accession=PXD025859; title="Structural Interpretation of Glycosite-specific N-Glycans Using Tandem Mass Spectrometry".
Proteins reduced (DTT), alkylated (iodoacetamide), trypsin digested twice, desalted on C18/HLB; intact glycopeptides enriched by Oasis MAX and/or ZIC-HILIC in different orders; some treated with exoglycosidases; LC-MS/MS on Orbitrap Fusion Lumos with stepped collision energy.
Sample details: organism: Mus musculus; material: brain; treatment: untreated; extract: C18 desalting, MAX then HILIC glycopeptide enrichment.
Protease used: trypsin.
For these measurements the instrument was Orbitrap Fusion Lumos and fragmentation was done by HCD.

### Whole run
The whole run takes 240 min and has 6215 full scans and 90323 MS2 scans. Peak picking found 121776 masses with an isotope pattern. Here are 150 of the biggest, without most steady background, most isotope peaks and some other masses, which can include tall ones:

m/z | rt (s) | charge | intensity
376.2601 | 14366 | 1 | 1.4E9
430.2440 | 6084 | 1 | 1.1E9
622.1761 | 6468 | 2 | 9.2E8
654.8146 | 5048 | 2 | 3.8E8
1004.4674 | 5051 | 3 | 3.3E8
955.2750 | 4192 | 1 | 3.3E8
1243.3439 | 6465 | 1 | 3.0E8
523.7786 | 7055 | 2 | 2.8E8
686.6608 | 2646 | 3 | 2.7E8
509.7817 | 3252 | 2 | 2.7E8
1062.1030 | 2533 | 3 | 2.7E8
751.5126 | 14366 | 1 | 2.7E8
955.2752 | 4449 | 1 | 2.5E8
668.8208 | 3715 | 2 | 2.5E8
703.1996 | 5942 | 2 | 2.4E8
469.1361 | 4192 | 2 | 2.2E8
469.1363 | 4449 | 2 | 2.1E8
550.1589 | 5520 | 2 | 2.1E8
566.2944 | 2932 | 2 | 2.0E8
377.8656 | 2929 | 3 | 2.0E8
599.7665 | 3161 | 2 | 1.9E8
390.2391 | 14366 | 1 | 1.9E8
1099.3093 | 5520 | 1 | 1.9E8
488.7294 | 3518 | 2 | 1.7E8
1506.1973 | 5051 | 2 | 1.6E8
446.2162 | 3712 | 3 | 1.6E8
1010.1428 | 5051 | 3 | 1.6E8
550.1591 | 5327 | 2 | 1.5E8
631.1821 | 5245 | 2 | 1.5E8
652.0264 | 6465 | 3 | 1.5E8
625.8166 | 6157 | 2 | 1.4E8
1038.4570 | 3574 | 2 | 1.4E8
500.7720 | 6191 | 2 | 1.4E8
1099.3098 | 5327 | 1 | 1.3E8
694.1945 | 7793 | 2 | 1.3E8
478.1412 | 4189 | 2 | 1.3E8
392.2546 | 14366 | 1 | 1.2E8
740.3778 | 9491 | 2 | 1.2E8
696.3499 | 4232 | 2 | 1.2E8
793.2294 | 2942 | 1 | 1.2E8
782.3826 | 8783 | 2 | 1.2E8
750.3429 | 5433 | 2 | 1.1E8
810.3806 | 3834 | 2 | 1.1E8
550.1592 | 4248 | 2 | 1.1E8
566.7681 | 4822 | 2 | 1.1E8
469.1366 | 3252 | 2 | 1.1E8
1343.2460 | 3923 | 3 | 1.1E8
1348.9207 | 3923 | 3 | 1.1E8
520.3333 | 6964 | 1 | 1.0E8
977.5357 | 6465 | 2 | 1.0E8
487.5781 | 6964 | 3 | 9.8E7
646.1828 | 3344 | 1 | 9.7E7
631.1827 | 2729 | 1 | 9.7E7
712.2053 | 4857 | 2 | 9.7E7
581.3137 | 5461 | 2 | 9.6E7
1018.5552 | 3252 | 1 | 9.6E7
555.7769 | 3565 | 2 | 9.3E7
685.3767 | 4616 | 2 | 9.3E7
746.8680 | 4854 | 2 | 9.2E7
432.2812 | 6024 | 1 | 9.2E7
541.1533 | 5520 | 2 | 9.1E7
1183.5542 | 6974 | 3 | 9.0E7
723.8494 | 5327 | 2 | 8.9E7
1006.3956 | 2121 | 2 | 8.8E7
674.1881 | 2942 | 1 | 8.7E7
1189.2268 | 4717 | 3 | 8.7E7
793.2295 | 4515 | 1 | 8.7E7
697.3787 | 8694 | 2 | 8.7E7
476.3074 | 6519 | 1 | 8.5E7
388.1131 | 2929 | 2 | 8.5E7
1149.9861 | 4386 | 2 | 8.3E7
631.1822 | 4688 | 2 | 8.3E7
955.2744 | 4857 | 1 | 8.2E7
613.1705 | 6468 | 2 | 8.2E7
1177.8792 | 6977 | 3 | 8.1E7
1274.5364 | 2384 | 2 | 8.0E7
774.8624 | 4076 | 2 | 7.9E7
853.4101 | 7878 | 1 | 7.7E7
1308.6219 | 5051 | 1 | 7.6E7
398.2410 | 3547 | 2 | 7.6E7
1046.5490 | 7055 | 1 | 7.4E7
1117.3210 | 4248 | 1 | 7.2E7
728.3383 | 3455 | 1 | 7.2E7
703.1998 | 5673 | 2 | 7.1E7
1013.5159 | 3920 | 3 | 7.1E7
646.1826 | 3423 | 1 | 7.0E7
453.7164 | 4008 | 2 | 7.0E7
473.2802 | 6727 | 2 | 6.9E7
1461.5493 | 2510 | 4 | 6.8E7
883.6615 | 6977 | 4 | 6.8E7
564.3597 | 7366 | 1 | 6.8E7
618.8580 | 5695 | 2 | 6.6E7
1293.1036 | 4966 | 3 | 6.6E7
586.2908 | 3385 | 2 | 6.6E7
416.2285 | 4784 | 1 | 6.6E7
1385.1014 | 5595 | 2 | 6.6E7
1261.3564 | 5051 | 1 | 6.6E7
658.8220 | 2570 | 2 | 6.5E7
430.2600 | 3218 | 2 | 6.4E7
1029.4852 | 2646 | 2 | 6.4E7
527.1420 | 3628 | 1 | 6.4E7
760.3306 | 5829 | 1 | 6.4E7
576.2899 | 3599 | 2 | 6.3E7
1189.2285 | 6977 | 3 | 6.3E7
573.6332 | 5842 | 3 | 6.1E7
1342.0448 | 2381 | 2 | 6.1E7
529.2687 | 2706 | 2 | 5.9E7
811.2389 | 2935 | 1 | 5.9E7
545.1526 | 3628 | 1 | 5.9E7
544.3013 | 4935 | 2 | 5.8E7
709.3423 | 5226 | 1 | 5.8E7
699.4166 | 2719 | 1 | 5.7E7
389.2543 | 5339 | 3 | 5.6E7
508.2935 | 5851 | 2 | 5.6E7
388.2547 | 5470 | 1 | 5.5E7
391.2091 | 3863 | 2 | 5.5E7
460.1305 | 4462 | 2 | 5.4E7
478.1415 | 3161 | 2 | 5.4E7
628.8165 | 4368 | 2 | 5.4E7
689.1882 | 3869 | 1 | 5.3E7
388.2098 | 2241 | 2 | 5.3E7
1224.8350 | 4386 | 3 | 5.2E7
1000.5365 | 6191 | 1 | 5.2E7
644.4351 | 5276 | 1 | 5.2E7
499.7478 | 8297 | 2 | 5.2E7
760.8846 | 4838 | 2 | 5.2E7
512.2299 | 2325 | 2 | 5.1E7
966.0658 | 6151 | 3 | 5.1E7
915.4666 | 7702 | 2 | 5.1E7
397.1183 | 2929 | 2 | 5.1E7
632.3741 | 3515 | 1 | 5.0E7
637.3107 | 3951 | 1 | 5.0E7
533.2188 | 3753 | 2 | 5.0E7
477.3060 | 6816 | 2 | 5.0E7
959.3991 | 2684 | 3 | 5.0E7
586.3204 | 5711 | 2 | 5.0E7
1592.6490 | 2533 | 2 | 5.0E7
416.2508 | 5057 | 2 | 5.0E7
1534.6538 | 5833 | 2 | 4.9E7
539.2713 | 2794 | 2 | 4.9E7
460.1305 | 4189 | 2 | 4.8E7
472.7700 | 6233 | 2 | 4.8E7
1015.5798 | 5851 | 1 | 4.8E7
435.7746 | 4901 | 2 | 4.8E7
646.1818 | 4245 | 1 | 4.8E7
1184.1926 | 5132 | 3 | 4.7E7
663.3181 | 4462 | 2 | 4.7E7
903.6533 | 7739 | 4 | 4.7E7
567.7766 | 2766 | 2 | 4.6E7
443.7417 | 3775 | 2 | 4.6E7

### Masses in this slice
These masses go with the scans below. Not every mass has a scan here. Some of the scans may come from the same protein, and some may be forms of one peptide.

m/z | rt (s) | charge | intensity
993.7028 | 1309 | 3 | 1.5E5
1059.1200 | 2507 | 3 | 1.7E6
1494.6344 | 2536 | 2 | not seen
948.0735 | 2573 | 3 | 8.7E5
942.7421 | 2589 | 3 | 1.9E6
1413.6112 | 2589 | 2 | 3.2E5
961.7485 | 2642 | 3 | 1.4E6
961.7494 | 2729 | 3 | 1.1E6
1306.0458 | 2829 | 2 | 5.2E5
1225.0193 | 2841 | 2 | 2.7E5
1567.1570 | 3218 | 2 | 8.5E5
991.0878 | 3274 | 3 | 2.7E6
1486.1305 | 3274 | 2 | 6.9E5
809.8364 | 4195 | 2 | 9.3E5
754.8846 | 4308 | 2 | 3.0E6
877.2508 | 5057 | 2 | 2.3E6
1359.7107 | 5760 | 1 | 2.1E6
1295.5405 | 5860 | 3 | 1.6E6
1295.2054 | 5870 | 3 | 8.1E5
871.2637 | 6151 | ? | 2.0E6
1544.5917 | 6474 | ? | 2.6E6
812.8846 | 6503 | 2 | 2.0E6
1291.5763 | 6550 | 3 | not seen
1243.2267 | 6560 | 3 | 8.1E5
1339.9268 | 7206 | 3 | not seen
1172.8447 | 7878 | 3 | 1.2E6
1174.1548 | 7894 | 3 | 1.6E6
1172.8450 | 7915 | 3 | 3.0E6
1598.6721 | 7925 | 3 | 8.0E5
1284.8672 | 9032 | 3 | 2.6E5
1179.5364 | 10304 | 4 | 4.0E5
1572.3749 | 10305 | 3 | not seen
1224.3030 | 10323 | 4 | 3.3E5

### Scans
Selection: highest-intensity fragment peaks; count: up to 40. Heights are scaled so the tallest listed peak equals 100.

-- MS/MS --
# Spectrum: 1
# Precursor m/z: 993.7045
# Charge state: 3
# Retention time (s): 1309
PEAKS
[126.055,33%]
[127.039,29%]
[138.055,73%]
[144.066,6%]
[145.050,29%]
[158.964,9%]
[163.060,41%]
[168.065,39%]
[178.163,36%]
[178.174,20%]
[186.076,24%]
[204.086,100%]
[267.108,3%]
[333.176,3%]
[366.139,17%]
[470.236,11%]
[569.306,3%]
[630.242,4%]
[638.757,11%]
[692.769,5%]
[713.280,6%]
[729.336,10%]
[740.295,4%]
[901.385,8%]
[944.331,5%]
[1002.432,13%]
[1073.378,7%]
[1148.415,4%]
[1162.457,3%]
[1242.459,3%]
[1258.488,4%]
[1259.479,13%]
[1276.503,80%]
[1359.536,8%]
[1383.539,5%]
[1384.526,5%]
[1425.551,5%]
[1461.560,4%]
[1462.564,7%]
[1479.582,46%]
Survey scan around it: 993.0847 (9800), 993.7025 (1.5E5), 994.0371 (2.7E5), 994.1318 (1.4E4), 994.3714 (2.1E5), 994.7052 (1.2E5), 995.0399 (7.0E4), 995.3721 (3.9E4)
Hits: {"N[Glycan:HexNAc2Hex8]C[Carbamidomethyl]TGDC[Carbamidomethyl]VHEGK": 0.90}
Fragment assignments:
  204.09 HexNAc
  1276.50 Y0
  138.06 HexNAc fragment
  1479.58 Y1
  168.07 HexNAc-2H2O
  186.08 HexNAc-H2O
  366.14 HexHexNAc
  1002.43 y9
  470.24 y4
  638.76 Y0^2
  729.34 y6
  901.39 y8
  1073.38 b9
  144.07 HexNAc fragment
  944.33 b8
  740.30 Y1^2
  333.18 y3
  267.11 int. HE
  1162.46 y10
  569.31 y5

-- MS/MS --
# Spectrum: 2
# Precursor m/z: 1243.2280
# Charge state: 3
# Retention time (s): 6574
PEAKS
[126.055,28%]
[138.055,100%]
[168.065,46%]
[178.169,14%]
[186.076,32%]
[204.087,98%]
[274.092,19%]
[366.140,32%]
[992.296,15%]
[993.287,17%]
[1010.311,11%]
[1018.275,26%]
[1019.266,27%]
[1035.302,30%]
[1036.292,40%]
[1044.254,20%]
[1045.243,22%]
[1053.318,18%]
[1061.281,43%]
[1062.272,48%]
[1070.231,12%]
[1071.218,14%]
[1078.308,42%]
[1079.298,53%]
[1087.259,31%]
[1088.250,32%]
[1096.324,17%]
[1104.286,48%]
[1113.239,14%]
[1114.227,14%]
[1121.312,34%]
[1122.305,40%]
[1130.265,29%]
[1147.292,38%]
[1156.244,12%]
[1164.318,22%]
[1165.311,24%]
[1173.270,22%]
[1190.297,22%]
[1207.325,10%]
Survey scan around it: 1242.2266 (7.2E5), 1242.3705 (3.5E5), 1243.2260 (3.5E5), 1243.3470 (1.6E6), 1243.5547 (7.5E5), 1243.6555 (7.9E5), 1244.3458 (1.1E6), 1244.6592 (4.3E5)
Hits: none found

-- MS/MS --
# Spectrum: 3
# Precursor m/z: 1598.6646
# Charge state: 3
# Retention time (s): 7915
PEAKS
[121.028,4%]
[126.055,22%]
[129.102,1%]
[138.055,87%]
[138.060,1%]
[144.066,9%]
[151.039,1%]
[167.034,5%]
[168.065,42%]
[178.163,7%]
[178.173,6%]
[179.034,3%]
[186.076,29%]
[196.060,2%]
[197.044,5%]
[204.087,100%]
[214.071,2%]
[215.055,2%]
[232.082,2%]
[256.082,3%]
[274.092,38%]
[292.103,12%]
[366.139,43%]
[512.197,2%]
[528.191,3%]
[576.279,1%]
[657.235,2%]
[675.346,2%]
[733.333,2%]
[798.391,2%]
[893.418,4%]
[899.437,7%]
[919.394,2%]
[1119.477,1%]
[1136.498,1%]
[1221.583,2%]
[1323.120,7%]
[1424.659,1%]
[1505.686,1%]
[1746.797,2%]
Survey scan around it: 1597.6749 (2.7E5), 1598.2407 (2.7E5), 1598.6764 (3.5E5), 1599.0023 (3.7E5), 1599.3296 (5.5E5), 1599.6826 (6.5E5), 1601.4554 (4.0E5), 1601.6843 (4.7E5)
Hits: {"LNQASFHTPPN[Glycan:HexNAc4Hex5Fuc1NeuAc2]VSVC[Carbamidomethyl]DVNWEK as its M+1 isotope": 0.90}
Fragment assignments:
  204.09 HexNAc
  138.06 HexNAc fragment
  366.14 HexHexNAc
  168.07 HexNAc-2H2O
  274.09 NeuAc-H2O
  186.08 HexNAc-H2O
  292.10 NeuAc
  144.07 HexNAc fragment
  1323.12 Y1^2
  899.44 b8
  528.19 Hex2HexNAc
  657.24 HexHexNAcNeuAc
  798.39 b7
  1221.58 Y0^2
  675.35 y5
  512.20 HexHexNAcFuc
  1424.66 Y2^2
  1136.50 y9
  1505.69 Y3^2
  129.10 y1-H2O
  1119.48 y9-NH3
  576.28 y4

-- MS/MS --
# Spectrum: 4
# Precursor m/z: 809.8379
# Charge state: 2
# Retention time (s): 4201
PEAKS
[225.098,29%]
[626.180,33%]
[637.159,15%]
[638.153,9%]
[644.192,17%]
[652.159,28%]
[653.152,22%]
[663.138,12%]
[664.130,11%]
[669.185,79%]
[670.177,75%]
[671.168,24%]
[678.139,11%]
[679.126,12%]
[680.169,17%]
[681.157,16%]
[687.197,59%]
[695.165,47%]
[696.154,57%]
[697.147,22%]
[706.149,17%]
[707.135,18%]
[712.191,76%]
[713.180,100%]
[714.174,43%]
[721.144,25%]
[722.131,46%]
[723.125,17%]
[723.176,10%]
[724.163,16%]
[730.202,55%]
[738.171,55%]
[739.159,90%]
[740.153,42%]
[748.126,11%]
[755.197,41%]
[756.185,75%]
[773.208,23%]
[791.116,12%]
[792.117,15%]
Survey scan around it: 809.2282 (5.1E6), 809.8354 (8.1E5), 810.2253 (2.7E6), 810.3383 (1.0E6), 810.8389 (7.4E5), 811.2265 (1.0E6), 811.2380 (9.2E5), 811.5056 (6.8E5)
Hits: {"SHWDDGTNDSDLEK": 0.60}
Fragment assignments:
  225.10 b2

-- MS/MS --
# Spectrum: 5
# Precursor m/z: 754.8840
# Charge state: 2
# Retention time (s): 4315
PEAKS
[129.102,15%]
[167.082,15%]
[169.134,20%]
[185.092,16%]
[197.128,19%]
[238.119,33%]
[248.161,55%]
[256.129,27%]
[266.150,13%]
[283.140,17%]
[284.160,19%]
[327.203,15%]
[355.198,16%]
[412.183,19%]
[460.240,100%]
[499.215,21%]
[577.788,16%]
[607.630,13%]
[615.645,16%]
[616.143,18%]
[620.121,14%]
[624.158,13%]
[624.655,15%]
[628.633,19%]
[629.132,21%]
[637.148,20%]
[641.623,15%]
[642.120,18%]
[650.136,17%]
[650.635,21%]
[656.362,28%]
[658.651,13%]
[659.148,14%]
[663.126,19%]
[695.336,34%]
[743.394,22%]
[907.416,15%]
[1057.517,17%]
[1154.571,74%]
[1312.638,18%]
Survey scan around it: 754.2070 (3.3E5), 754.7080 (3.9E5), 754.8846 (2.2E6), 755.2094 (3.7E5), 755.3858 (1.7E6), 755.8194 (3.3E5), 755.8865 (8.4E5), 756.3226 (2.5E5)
Hits: {"VPSAPGQESPVPDTK": 0.99}
Fragment assignments:
  460.24 y4
  1154.57 y11
  248.16 y2
  238.12 int. PSA-H2O
  656.36 y6
  256.13 int. PSA
  743.39 y7
  499.22 int. PGQES
  169.13 a2
  284.16 b3
  412.18 int. PGQE
  197.13 b2
  1312.64 y13
  1057.52 y10
  283.14 int. PGQ
  577.79 y11^2
  185.09 int. PS
  355.20 b4
  327.20 a4
  167.08 int. PS-H2O
  129.10 y1-H2O
  266.15 b3-H2O

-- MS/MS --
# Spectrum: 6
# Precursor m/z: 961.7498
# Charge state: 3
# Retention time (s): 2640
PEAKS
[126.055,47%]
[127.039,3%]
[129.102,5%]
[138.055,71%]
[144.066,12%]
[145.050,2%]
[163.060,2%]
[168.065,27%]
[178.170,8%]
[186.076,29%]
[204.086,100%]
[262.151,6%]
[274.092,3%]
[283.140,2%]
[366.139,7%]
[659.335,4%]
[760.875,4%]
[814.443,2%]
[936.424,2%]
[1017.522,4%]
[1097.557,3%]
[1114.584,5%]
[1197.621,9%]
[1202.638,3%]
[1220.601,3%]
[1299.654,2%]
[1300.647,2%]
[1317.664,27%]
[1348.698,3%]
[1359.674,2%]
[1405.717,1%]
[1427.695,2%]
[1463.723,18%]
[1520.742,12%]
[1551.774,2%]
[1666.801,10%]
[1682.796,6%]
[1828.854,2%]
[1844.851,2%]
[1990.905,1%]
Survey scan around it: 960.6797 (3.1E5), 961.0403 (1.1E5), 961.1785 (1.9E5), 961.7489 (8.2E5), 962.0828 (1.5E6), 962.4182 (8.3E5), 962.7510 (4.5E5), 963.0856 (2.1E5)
Hits: {"DGKPLLN[Glycan:HexNAc4Hex5Fuc1]DSR": 0.90}
Fragment assignments:
  204.09 HexNAc
  138.06 HexNAc fragment
  186.08 HexNAc-H2O
  168.07 HexNAc-2H2O
  1317.66 Y1
  1463.72 Y1+Fuc
  1520.74 Y2
  144.07 HexNAc fragment
  1666.80 Y2+Fuc
  366.14 HexHexNAc
  262.15 y2
  1682.80 Y3
  1114.58 Y0
  659.34 Y1^2
  760.88 Y2^2
  1844.85 Y4
  814.44 y7
  283.14 b3-H2O

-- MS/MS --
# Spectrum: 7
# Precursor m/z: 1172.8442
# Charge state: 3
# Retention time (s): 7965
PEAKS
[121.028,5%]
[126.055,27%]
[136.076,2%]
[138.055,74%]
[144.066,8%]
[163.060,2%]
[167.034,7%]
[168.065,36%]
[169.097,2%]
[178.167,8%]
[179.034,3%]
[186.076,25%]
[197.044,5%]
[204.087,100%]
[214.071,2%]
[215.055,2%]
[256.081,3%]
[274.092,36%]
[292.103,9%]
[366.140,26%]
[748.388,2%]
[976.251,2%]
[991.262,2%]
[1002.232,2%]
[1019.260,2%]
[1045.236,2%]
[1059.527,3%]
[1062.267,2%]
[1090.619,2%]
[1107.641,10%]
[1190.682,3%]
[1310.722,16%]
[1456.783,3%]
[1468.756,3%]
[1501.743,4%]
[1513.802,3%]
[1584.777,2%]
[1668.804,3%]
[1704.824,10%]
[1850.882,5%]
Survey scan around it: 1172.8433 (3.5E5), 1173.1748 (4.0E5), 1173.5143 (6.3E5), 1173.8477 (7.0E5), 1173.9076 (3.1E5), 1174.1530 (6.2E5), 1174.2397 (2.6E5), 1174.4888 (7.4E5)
Hits: no peptide assigned

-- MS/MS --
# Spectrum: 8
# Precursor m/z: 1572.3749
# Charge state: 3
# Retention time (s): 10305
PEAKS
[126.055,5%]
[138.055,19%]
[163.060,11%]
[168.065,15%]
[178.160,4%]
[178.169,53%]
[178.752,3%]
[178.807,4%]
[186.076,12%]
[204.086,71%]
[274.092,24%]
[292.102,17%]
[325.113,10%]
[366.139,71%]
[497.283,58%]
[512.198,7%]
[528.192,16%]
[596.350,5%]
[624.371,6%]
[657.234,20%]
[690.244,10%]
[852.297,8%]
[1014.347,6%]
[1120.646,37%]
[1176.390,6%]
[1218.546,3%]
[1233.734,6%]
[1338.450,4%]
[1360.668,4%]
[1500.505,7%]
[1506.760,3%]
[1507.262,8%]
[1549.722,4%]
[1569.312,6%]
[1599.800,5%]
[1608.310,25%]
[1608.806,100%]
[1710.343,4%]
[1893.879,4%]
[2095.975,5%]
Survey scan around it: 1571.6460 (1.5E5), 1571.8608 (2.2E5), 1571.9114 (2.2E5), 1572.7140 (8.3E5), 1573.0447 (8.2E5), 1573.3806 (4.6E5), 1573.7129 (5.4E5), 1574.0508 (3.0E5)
Hits: {"YPQDYQFYIQNFTALPLNTVVPPQR plus an N-glycan near 1703 Da; its composition is open": 0.90}
Fragment assignments:
  204.09 HexNAc
  366.14 HexHexNAc
  497.28 y4
  1120.65 y10
  1608.31 Y1^2
  138.06 HexNAc fragment
  528.19 Hex2HexNAc
  168.07 HexNAc-2H2O
  186.08 HexNAc-H2O
  1507.26 Y0^2+i
  1233.73 y11
  624.37 int. PLNTVV
  596.35 y5
  1218.55 b9
  1506.76 Y0^2

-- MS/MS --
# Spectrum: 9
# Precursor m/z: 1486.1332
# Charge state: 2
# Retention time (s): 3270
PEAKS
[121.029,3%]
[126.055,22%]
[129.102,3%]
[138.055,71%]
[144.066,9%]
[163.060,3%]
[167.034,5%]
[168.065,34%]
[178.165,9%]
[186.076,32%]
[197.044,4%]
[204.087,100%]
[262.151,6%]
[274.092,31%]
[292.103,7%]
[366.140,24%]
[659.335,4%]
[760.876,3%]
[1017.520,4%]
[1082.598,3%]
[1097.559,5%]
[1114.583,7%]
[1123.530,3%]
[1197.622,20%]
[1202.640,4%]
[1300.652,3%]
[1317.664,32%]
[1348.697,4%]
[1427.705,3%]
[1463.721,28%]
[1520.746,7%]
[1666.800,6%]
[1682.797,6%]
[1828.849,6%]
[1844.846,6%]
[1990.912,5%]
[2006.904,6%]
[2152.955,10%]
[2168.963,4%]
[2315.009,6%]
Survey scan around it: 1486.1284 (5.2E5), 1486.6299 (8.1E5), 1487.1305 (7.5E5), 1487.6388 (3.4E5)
Hits: not identified

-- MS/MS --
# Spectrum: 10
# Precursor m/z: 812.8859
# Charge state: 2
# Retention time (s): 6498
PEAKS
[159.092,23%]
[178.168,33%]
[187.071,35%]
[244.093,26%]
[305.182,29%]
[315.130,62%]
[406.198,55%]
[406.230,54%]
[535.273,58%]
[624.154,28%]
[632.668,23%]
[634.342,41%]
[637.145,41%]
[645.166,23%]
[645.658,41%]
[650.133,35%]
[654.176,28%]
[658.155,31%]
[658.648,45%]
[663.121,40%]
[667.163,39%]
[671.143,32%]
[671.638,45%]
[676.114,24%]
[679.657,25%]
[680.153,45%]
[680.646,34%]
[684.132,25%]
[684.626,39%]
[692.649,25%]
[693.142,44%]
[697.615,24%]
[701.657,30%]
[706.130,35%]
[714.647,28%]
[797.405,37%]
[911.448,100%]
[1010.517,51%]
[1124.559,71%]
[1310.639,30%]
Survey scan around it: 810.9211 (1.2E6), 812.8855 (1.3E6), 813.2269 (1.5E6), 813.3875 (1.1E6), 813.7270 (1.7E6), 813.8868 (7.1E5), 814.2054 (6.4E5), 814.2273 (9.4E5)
Hits: {"ADQWNVNYVETSAK": 0.99}
Fragment assignments:
  911.45 y8
  1124.56 y10
  315.13 b3
  535.27 y5
  406.23 y4
  1010.52 y9
  634.34 y6
  797.41 y7
  187.07 b2
  1310.64 y11
  305.18 y3
  159.09 W immonium

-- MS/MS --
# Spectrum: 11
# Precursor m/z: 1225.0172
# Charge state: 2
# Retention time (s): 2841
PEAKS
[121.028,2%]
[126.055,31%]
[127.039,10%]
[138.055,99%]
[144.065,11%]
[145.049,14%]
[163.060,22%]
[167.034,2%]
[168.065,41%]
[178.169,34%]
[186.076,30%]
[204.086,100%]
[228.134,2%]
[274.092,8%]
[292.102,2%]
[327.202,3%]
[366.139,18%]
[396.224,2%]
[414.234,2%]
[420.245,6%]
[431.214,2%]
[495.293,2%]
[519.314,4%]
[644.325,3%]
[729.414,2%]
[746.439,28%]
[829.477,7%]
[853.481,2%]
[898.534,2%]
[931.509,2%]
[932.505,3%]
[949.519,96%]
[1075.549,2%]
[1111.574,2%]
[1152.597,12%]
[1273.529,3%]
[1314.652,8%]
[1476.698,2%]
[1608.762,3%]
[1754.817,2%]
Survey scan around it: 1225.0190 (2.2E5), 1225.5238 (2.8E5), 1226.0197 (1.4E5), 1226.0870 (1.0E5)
Hits: {"INVSVSK, glycosylated (about 1703 Da of glycan, composition uncertain)": 0.90}
Fragment assignments:
  204.09 HexNAc
  138.06 HexNAc fragment
  949.52 Y1
  168.07 HexNAc-2H2O
  186.08 HexNAc-H2O
  746.44 Y0
  366.14 HexHexNAc
  1152.60 Y2
  144.07 HexNAc fragment
  1314.65 Y3
  420.25 y4
  519.31 y5
  327.20 b3
  396.22 b4-H2O
  1476.70 Y4
  228.13 b2
  495.29 b5-H2O
  414.23 b4

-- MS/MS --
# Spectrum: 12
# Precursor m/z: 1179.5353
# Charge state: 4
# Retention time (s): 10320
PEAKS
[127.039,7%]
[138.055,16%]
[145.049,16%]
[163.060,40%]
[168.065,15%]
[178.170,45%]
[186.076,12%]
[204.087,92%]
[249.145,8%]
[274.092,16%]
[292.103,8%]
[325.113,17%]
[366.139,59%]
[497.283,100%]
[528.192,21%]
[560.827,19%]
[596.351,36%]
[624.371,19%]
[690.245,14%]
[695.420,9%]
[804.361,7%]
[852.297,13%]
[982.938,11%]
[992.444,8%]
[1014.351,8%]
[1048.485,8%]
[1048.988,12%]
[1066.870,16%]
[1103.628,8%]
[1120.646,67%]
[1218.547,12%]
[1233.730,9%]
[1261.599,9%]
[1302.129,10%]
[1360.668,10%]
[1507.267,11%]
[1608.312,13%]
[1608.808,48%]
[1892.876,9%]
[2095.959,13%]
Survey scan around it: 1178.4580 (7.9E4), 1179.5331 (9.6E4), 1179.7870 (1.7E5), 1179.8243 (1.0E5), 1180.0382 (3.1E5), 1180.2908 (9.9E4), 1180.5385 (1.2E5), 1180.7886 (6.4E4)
Hits: none found

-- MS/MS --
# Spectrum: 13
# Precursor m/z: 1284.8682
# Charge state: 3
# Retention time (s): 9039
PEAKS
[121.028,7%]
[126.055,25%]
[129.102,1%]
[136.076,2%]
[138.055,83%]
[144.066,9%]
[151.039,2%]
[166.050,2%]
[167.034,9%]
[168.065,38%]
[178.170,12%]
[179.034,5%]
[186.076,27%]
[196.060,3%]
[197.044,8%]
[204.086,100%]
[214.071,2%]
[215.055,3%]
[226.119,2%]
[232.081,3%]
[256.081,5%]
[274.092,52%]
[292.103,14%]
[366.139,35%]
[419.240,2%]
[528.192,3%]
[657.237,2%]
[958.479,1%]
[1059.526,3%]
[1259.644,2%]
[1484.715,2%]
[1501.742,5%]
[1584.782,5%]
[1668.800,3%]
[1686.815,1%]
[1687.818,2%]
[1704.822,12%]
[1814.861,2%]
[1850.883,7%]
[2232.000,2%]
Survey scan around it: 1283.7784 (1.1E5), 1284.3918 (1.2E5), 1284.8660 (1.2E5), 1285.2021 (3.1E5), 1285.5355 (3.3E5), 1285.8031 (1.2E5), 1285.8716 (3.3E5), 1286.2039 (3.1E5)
Hits: {"N[Glycan:HexNAc4Hex5Fuc1NeuAc2]QTVTATFGYPFR": 0.90}
Fragment assignments:
  204.09 HexNAc
  138.06 HexNAc fragment
  274.09 NeuAc-H2O
  168.07 HexNAc-2H2O
  366.14 HexHexNAc
  186.08 HexNAc-H2O
  292.10 NeuAc
  1704.82 Y1
  144.07 HexNAc fragment
  1850.88 Y1+Fuc
  1501.74 Y0
  1059.53 y9
  528.19 Hex2HexNAc
  657.24 HexHexNAcNeuAc
  1259.64 y11
  419.24 y3
  2232.00 Y4
  136.08 Y immonium
  958.48 y8

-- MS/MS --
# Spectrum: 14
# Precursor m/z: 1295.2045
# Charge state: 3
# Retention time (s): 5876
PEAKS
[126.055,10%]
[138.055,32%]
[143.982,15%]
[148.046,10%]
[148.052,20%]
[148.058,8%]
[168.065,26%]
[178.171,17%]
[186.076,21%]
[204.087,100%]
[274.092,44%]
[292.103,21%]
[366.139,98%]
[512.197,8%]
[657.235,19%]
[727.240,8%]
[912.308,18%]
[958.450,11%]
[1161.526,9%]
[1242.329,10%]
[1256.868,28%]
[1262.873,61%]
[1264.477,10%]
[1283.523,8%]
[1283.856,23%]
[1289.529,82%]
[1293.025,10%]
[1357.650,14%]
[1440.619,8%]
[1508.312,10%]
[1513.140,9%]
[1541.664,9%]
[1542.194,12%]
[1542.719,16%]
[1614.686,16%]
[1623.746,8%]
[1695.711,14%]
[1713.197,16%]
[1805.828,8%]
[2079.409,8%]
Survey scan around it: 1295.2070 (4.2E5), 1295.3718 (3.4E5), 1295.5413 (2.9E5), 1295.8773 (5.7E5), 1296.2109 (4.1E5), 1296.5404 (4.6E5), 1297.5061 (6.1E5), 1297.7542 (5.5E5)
Hits: {"ETTQPETC[Carbamidomethyl]DGHGC[Carbamidomethyl]ETVS[Phospho]PSNSATPVSLGVQS[Phospho]PEHK": 0.10, "ETT[Phospho]QPETC[Carbamidomethyl]DGHGC[Carbamidomethyl]ETVSPSNSATPVSLGVQS[Phospho]PEHK": 0.10, "ETTQPETC[Carbamidomethyl]DGHGC[Carbamidomethyl]ETVSPSNSAT[Phospho]PVSLGVQS[Phospho]PEHK": 0.05, "ET[Phospho]TQPETC[Carbamidomethyl]DGHGC[Carbamidomethyl]ETVSPSNSATPVSLGVQS[Phospho]PEHK": 0.05}
These differ only in where the modification sits.
Fragment assignments, taking the likeliest candidate:
  1289.53 precursor-NH3^3
  1357.65 y12
  1161.53 y10

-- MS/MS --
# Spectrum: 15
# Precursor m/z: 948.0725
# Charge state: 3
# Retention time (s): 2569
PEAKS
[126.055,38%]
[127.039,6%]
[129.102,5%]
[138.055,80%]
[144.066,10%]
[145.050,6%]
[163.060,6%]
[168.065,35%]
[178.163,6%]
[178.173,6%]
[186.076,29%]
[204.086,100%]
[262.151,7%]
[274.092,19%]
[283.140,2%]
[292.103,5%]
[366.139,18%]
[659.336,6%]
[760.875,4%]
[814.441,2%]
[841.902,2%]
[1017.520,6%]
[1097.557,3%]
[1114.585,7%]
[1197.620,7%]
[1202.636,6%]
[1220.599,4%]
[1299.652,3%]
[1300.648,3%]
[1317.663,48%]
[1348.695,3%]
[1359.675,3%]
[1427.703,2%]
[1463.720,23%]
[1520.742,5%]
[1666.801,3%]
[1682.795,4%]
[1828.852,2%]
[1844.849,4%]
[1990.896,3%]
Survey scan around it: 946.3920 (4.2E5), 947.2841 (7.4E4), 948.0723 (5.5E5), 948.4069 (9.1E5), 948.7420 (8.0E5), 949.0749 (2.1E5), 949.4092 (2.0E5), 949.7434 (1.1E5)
Hits: {"DGKPLLNDSR, glycosylated (about 1728 Da of glycan, composition uncertain)": 0.90}
Fragment assignments:
  204.09 HexNAc
  138.06 HexNAc fragment
  1317.66 Y1
  168.07 HexNAc-2H2O
  186.08 HexNAc-H2O
  1463.72 Y1+Fuc
  366.14 HexHexNAc
  144.07 HexNAc fragment
  262.15 y2
  1114.59 Y0
  659.34 Y1^2
  1520.74 Y2
  1682.80 Y3
  1844.85 Y4
  760.88 Y2^2
  1666.80 Y2+Fuc
  814.44 y7
  841.90 Y3^2
  283.14 b3-H2O

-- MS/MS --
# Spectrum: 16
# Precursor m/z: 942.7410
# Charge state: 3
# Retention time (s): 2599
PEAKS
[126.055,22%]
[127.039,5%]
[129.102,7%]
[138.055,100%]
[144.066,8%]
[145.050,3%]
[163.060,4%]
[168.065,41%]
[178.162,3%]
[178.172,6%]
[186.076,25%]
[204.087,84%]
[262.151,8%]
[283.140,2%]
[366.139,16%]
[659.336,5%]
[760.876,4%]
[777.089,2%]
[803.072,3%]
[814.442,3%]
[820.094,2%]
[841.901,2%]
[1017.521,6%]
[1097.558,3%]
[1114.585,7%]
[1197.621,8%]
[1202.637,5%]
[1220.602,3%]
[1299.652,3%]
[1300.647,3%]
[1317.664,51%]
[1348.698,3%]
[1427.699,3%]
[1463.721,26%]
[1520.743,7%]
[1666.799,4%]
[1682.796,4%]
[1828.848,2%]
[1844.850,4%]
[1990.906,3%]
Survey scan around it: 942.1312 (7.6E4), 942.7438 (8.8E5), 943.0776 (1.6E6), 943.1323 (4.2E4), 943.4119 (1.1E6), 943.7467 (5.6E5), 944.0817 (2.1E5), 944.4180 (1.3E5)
Hits: {"DGKPLLNDSR with an N-glycan of about 1712 Da, composition not settled": 0.90}
Fragment assignments:
  138.06 HexNAc fragment
  204.09 HexNAc
  1317.66 Y1
  168.07 HexNAc-2H2O
  1463.72 Y1+Fuc
  186.08 HexNAc-H2O
  366.14 HexHexNAc
  144.07 HexNAc fragment
  262.15 y2
  1520.74 Y2
  1114.59 Y0
  659.34 Y1^2
  1844.85 Y4
  1666.80 Y2+Fuc
  1682.80 Y3
  760.88 Y2^2
  814.44 y7
  283.14 b3-H2O
  841.90 Y3^2

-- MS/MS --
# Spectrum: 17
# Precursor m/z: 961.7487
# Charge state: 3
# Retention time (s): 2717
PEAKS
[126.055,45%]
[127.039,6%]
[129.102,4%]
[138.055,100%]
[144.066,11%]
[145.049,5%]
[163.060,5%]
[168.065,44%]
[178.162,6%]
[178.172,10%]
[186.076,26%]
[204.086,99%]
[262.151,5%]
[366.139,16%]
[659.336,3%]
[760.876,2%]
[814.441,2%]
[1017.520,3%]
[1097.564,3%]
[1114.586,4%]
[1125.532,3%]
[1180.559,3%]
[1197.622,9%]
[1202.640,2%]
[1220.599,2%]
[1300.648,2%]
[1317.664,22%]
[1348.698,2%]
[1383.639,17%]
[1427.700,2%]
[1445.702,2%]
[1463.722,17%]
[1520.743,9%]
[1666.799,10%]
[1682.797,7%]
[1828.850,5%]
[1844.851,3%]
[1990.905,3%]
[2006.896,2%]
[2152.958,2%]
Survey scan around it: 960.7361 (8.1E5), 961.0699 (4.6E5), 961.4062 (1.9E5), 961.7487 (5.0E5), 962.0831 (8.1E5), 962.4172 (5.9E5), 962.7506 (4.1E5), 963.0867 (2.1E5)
Hits: {"DGKPLLN[Glycan:HexNAc4Hex5Fuc1]DSR": 0.90}
Fragment assignments:
  138.06 HexNAc fragment
  204.09 HexNAc
  168.07 HexNAc-2H2O
  186.08 HexNAc-H2O
  1317.66 Y1
  1463.72 Y1+Fuc
  366.14 HexHexNAc
  144.07 HexNAc fragment
  1666.80 Y2+Fuc
  1520.74 Y2
  1682.80 Y3
  262.15 y2
  1114.59 Y0
  659.34 Y1^2
  1844.85 Y4
  760.88 Y2^2
  2006.90 Y5
  814.44 y7

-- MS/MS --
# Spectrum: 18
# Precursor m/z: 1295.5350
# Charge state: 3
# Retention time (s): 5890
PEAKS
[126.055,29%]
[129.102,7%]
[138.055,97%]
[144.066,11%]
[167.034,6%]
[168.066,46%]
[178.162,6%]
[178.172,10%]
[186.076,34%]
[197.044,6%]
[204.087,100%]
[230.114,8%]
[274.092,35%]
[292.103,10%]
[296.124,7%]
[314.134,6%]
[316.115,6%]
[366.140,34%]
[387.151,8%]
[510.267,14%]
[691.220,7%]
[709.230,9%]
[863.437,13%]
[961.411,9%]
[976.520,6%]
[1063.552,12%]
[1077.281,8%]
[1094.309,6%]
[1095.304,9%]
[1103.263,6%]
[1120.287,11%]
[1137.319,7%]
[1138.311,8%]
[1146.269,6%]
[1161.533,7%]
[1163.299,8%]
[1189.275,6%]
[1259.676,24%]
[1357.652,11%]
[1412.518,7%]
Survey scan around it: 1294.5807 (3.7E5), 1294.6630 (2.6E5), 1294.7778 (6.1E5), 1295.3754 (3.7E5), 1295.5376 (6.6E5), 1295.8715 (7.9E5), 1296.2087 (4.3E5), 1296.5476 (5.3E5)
Hits: {"ETTQPETC[Carbamidomethyl]DGHGC[Carbamidomethyl]ETVS[Phospho]PSNSATPVSLGVQS[Phospho]PEHK as its M+1 isotope": 0.20, "ETTQPETC[Carbamidomethyl]DGHGC[Carbamidomethyl]ETVSPSNSAT[Phospho]PVSLGVQS[Phospho]PEHK as its M+1 isotope": 0.10, "ETTQPETC[Carbamidomethyl]DGHGC[Carbamidomethyl]ETVSPSNS[Phospho]ATPVSLGVQS[Phospho]PEHK as its M+1 isotope": 0.05, "ETTQPETC[Carbamidomethyl]DGHGC[Carbamidomethyl]ETVSPS[Phospho]NSATPVSLGVQS[Phospho]PEHK as its M+1 isotope": 0.05}
These differ only in where the modification sits.
Fragment assignments, taking the likeliest candidate:
  1259.68 y12-H3PO4
  510.27 y4
  863.44 y8-H3PO4
  1063.55 y10-H3PO4
  1357.65 y12
  961.41 y8
  129.10 y1-H2O
  1161.53 y10
  314.13 b3-H2O
  976.52 y9-H3PO4

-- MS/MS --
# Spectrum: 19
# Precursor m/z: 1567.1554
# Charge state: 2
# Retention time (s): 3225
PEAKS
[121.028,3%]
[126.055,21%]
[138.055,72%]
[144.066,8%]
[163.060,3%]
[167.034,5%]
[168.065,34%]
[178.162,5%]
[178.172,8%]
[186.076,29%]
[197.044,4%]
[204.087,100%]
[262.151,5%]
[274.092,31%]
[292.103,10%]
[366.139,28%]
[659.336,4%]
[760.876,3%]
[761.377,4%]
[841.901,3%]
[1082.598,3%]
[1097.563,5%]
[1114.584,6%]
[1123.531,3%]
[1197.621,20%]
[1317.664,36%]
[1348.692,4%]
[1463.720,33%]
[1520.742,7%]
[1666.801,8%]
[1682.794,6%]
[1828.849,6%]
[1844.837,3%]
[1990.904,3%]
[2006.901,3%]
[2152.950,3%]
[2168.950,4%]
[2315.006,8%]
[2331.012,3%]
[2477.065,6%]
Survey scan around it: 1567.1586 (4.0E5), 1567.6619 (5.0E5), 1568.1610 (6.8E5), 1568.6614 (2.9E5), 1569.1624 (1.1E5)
Hits: unassigned

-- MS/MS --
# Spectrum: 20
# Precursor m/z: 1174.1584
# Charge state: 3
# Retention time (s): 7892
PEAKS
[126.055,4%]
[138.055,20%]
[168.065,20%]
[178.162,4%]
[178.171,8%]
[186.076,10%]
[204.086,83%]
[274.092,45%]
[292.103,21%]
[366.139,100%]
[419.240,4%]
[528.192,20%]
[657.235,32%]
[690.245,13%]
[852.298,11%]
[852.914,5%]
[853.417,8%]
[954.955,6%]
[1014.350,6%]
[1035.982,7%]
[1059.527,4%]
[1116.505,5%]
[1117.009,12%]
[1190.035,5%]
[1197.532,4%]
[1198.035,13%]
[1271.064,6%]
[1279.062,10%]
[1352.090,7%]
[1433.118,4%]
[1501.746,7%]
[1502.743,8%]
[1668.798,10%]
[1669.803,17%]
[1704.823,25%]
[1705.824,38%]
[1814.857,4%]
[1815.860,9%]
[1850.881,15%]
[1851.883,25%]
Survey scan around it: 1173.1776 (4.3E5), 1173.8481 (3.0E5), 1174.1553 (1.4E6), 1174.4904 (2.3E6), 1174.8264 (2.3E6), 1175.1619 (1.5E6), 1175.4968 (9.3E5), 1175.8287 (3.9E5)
Hits: unknown

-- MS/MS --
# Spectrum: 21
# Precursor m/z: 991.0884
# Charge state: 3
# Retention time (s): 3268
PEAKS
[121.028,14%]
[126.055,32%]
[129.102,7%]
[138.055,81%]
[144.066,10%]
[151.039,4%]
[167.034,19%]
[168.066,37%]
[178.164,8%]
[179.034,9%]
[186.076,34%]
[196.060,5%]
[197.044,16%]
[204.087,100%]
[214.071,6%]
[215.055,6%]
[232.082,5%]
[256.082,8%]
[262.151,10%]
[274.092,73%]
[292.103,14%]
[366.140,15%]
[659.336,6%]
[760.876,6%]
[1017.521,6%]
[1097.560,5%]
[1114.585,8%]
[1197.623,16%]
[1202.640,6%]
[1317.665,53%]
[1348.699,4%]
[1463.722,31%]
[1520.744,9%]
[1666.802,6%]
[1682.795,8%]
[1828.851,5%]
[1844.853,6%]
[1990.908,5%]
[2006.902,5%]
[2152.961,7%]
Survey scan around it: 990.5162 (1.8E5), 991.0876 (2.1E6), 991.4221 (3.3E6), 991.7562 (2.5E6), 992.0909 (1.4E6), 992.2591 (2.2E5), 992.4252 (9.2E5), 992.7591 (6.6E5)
Hits: no confident match

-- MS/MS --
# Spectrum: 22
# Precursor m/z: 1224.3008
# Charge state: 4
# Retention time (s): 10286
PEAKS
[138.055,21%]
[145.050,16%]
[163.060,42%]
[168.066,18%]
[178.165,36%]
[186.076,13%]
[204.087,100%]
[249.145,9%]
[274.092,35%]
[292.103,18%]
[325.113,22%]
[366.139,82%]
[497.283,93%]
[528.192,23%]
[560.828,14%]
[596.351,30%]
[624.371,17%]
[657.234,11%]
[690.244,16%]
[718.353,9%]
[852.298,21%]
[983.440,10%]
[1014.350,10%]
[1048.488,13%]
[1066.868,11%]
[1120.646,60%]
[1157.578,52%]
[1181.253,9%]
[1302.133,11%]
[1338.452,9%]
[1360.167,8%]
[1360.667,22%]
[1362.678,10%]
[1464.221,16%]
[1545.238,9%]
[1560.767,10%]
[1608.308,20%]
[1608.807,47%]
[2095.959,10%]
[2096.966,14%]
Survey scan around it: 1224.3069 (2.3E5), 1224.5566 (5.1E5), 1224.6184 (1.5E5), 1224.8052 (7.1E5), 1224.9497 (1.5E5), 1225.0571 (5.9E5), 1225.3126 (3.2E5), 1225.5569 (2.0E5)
Hits: none found

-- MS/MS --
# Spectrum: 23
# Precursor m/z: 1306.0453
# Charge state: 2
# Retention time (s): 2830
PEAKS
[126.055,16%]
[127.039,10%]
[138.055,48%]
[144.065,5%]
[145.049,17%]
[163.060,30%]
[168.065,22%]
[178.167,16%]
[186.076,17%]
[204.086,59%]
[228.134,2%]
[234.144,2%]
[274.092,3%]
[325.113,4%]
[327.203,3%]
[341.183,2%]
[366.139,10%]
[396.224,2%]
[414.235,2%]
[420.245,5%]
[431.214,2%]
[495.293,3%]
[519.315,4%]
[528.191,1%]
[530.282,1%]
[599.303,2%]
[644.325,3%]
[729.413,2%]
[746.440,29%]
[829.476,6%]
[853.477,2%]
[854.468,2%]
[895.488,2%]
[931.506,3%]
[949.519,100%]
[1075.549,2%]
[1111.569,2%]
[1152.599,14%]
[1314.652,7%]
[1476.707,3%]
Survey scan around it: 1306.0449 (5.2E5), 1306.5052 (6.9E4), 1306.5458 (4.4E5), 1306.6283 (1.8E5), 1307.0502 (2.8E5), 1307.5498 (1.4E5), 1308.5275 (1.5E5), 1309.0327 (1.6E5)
Hits: {"IN[Glycan:HexNAc2Hex9]VSVSK": 0.90}
Fragment assignments:
  949.52 Y1
  204.09 HexNAc
  138.06 HexNAc fragment
  746.44 Y0
  168.07 HexNAc-2H2O
  186.08 HexNAc-H2O
  1152.60 Y2
  366.14 HexHexNAc
  1314.65 Y3
  144.07 HexNAc fragment
  420.25 y4
  519.32 y5
  1476.71 Y4
  327.20 b3
  495.29 b5-H2O
  396.22 b4-H2O
  234.14 y2
  228.13 b2
  414.24 b4
  528.19 Hex2HexNAc

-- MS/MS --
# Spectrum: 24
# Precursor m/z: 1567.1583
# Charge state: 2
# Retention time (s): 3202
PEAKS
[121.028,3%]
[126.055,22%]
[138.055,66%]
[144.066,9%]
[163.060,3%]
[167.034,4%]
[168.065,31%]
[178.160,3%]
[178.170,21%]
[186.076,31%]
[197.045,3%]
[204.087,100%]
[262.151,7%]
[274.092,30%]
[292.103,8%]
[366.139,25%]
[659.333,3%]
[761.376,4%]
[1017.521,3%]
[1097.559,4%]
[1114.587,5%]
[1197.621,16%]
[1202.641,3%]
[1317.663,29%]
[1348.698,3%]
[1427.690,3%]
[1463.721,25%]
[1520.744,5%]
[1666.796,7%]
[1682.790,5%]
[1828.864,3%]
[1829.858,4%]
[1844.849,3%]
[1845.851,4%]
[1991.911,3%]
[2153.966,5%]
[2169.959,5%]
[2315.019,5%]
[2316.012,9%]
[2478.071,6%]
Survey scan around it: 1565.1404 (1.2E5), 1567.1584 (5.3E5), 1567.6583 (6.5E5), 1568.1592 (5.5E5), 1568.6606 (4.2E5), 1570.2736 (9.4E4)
Hits: none found

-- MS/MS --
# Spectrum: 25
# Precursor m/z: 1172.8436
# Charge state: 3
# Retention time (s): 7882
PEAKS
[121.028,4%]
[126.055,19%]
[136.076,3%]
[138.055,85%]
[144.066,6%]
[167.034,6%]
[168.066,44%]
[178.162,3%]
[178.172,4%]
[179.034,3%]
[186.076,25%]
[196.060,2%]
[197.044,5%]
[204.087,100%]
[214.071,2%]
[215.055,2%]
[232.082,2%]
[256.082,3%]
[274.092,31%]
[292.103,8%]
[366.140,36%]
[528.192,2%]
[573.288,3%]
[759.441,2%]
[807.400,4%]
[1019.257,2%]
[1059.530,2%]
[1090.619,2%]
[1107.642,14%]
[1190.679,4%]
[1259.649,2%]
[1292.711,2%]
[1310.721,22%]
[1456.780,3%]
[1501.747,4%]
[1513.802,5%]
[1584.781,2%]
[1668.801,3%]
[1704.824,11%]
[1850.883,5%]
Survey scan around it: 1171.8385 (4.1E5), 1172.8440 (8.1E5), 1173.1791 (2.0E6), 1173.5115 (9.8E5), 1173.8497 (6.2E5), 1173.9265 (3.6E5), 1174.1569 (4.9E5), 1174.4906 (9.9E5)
Hits: no peptide assigned

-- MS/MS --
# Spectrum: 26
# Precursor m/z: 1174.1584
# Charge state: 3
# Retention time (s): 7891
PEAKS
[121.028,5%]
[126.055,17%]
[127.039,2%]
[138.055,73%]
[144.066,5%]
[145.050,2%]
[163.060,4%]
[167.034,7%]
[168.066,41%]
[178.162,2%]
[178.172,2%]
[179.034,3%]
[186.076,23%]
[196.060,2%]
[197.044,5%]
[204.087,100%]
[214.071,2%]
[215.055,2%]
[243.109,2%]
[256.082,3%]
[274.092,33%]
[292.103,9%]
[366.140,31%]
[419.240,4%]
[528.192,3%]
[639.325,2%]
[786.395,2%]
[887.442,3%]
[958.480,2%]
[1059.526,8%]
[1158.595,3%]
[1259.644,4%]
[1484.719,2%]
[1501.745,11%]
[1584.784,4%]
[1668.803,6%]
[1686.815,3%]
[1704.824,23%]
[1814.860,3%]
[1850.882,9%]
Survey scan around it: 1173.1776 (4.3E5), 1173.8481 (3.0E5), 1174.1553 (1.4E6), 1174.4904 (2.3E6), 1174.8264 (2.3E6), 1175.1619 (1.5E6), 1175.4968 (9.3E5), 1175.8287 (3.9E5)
Hits: {"N[Glycan:HexNAc3Hex6Fuc1NeuAc1]QTVTATFGYPFR": 0.90}
Fragment assignments:
  204.09 HexNAc
  138.06 HexNAc fragment
  168.07 HexNAc-2H2O
  274.09 NeuAc-H2O
  366.14 HexHexNAc
  1704.82 Y1
  186.08 HexNAc-H2O
  1501.75 Y0
  1850.88 Y1+Fuc
  292.10 NeuAc
  1059.53 y9
  144.07 HexNAc fragment
  1259.64 y11
  419.24 y3
  887.44 y7
  528.19 Hex2HexNAc
  1158.60 y10
  639.33 y5
  958.48 y8
  786.40 y6
  243.11 b2

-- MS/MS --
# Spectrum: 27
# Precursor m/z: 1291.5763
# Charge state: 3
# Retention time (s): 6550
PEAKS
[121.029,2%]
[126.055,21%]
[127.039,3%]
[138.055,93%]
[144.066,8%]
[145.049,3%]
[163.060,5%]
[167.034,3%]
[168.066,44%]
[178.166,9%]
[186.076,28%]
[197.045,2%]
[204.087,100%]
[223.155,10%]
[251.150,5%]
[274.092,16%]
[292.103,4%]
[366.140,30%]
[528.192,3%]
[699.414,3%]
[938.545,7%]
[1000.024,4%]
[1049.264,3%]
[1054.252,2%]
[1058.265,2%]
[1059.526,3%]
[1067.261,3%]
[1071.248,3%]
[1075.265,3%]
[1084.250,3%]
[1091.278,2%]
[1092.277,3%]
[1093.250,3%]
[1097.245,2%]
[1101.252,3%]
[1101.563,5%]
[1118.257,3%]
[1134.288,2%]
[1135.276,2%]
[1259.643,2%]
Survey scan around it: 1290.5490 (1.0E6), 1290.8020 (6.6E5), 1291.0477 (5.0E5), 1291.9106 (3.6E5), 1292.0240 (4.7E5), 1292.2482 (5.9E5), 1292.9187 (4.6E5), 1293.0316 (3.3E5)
Hits: unassigned

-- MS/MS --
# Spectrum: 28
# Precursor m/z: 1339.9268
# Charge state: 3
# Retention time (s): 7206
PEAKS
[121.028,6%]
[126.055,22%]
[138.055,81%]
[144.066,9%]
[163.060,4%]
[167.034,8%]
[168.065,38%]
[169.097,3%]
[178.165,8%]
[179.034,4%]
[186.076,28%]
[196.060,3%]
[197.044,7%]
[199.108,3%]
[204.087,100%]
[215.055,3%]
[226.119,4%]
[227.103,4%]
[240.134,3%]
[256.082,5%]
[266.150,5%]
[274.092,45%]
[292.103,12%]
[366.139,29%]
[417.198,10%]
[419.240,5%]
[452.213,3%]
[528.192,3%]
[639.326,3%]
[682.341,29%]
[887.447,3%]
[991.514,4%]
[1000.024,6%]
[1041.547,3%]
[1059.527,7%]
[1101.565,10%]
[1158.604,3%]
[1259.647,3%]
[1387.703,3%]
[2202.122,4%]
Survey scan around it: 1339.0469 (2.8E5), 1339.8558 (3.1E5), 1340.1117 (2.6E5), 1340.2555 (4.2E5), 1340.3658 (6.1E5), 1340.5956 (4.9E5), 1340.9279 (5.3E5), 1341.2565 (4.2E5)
Hits: {"VGVNKN[Glycan:HexNAc3Hex6Fuc1NeuAc1]QTVTATFGYPFR": 0.90}
Fragment assignments:
  204.09 HexNAc
  138.06 HexNAc fragment
  274.09 NeuAc-H2O
  168.07 HexNAc-2H2O
  366.14 HexHexNAc
  186.08 HexNAc-H2O
  292.10 NeuAc
  1101.57 Y1^2
  144.07 HexNAc fragment
  1059.53 y9
  1000.02 Y0^2
  419.24 y3
  2202.12 Y1
  1259.65 y11
  887.45 y7
  528.19 Hex2HexNAc
  1387.70 y12
  639.33 y5
  1158.60 y10

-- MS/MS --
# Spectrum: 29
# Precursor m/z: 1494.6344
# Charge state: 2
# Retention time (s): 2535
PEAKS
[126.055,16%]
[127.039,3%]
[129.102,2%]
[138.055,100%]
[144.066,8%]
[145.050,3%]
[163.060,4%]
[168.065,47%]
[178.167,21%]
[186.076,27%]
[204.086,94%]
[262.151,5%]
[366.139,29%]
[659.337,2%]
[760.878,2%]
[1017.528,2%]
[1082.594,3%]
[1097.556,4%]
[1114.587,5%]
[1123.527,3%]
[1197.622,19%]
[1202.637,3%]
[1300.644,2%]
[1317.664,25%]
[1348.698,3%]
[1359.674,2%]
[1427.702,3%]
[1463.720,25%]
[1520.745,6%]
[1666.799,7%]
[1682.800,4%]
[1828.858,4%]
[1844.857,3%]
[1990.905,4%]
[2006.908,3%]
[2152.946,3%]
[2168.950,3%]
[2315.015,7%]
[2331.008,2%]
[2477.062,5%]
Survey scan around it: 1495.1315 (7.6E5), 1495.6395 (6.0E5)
Hits: no reliable match

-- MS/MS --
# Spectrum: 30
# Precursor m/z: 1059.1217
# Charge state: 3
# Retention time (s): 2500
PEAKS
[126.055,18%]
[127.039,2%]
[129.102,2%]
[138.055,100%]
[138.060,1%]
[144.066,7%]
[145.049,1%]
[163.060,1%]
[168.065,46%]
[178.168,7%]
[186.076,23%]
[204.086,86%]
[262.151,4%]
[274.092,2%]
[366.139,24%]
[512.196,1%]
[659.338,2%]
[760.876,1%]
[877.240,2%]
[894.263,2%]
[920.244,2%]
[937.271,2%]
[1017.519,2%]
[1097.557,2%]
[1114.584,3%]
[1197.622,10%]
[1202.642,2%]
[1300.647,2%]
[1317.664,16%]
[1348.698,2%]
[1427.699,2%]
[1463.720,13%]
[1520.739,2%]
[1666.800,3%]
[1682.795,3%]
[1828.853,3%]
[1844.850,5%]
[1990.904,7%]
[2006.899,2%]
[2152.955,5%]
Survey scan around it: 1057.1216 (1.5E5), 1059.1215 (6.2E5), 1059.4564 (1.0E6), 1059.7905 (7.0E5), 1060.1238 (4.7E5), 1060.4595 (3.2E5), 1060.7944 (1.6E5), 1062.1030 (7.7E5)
Hits: no confident match

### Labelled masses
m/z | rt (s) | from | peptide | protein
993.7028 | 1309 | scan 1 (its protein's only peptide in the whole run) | N[Glycan:HexNAc2Hex8]C[Carbamidomethyl]TGDC[Carbamidomethyl]VHEGK | Nell2 (rests on one peptide)
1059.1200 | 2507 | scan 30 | unassigned | -
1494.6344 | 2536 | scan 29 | unassigned | -
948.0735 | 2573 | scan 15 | DGKPLLNDSR with an N-glycan of about 1728 Da, composition not settled | Hepacam
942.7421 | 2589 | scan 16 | DGKPLLNDSR plus an N-glycan near 1712 Da; its composition is open | Hepacam
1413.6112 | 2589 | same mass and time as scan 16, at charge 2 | DGKPLLNDSR, glycosylated (about 1712 Da of glycan, composition uncertain) | Hepacam
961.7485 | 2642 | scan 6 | DGKPLLN[Glycan:HexNAc4Hex5Fuc1]DSR | Hepacam
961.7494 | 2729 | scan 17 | DGKPLLN[Glycan:HexNAc4Hex5Fuc1]DSR | Hepacam
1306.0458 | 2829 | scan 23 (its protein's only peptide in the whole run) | IN[Glycan:HexNAc2Hex9]VSVSK | Nalcn (rests on one peptide)
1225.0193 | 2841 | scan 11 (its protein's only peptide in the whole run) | INVSVSK with an N-glycan of about 1703 Da, composition not settled | Nalcn (rests on one peptide)
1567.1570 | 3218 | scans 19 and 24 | unassigned | -
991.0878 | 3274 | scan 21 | unassigned | -
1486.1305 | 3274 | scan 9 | unassigned | -
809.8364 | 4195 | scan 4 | SHWDDGTNDSDLEK (uncertain) | Map1a, if the peptide is right
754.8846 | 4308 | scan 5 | VPSAPGQESPVPDTK | Map1a
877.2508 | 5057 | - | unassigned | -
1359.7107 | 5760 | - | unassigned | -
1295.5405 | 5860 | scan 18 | ETTQPETC[Carbamidomethyl]DGHGC[Carbamidomethyl]ETVS[Phospho]PSNSATPVSLGVQS[Phospho]PEHK as its M+1 isotope (only a guess) | Ank2, if the peptide is right
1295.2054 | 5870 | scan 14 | ETTQPETC[Carbamidomethyl]DGHGC[Carbamidomethyl]ETVS[Phospho]PSNSATPVSLGVQS[Phospho]PEHK (only a guess) | Ank2, if the peptide is right
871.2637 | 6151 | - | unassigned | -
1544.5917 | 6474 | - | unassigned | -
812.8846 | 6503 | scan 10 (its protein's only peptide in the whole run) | ADQWNVNYVETSAK | Rala (rests on one peptide)
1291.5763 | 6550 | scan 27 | unassigned | -
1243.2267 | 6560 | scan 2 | unassigned | -
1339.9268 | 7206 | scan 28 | VGVNKN[Glycan:HexNAc3Hex6Fuc1NeuAc1]QTVTATFGYPFR | Sypl1
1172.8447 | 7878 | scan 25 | unassigned | -
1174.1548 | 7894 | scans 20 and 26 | N[Glycan:HexNAc3Hex6Fuc1NeuAc1]QTVTATFGYPFR | Sypl1
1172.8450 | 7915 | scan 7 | unassigned | -
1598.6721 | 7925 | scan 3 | LNQASFHTPPN[Glycan:HexNAc4Hex5Fuc1NeuAc2]VSVC[Carbamidomethyl]DVNWEK as its M+1 isotope | Sypl1
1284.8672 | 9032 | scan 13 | N[Glycan:HexNAc4Hex5Fuc1NeuAc2]QTVTATFGYPFR | Sypl1
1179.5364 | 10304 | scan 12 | unassigned | -
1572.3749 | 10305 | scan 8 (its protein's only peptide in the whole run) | YPQDYQFYIQNFTALPLNTVVPPQR plus an N-glycan near 1703 Da; its composition is open | Ssr1 (rests on one peptide)
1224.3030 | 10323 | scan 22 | unassigned | -

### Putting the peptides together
- Scans 3, 13, 26 and 28: 3 peptides of Synaptophysin-like protein 1 (Sypl1, O09117). These scans cover residues 67-105 of its 261 residues.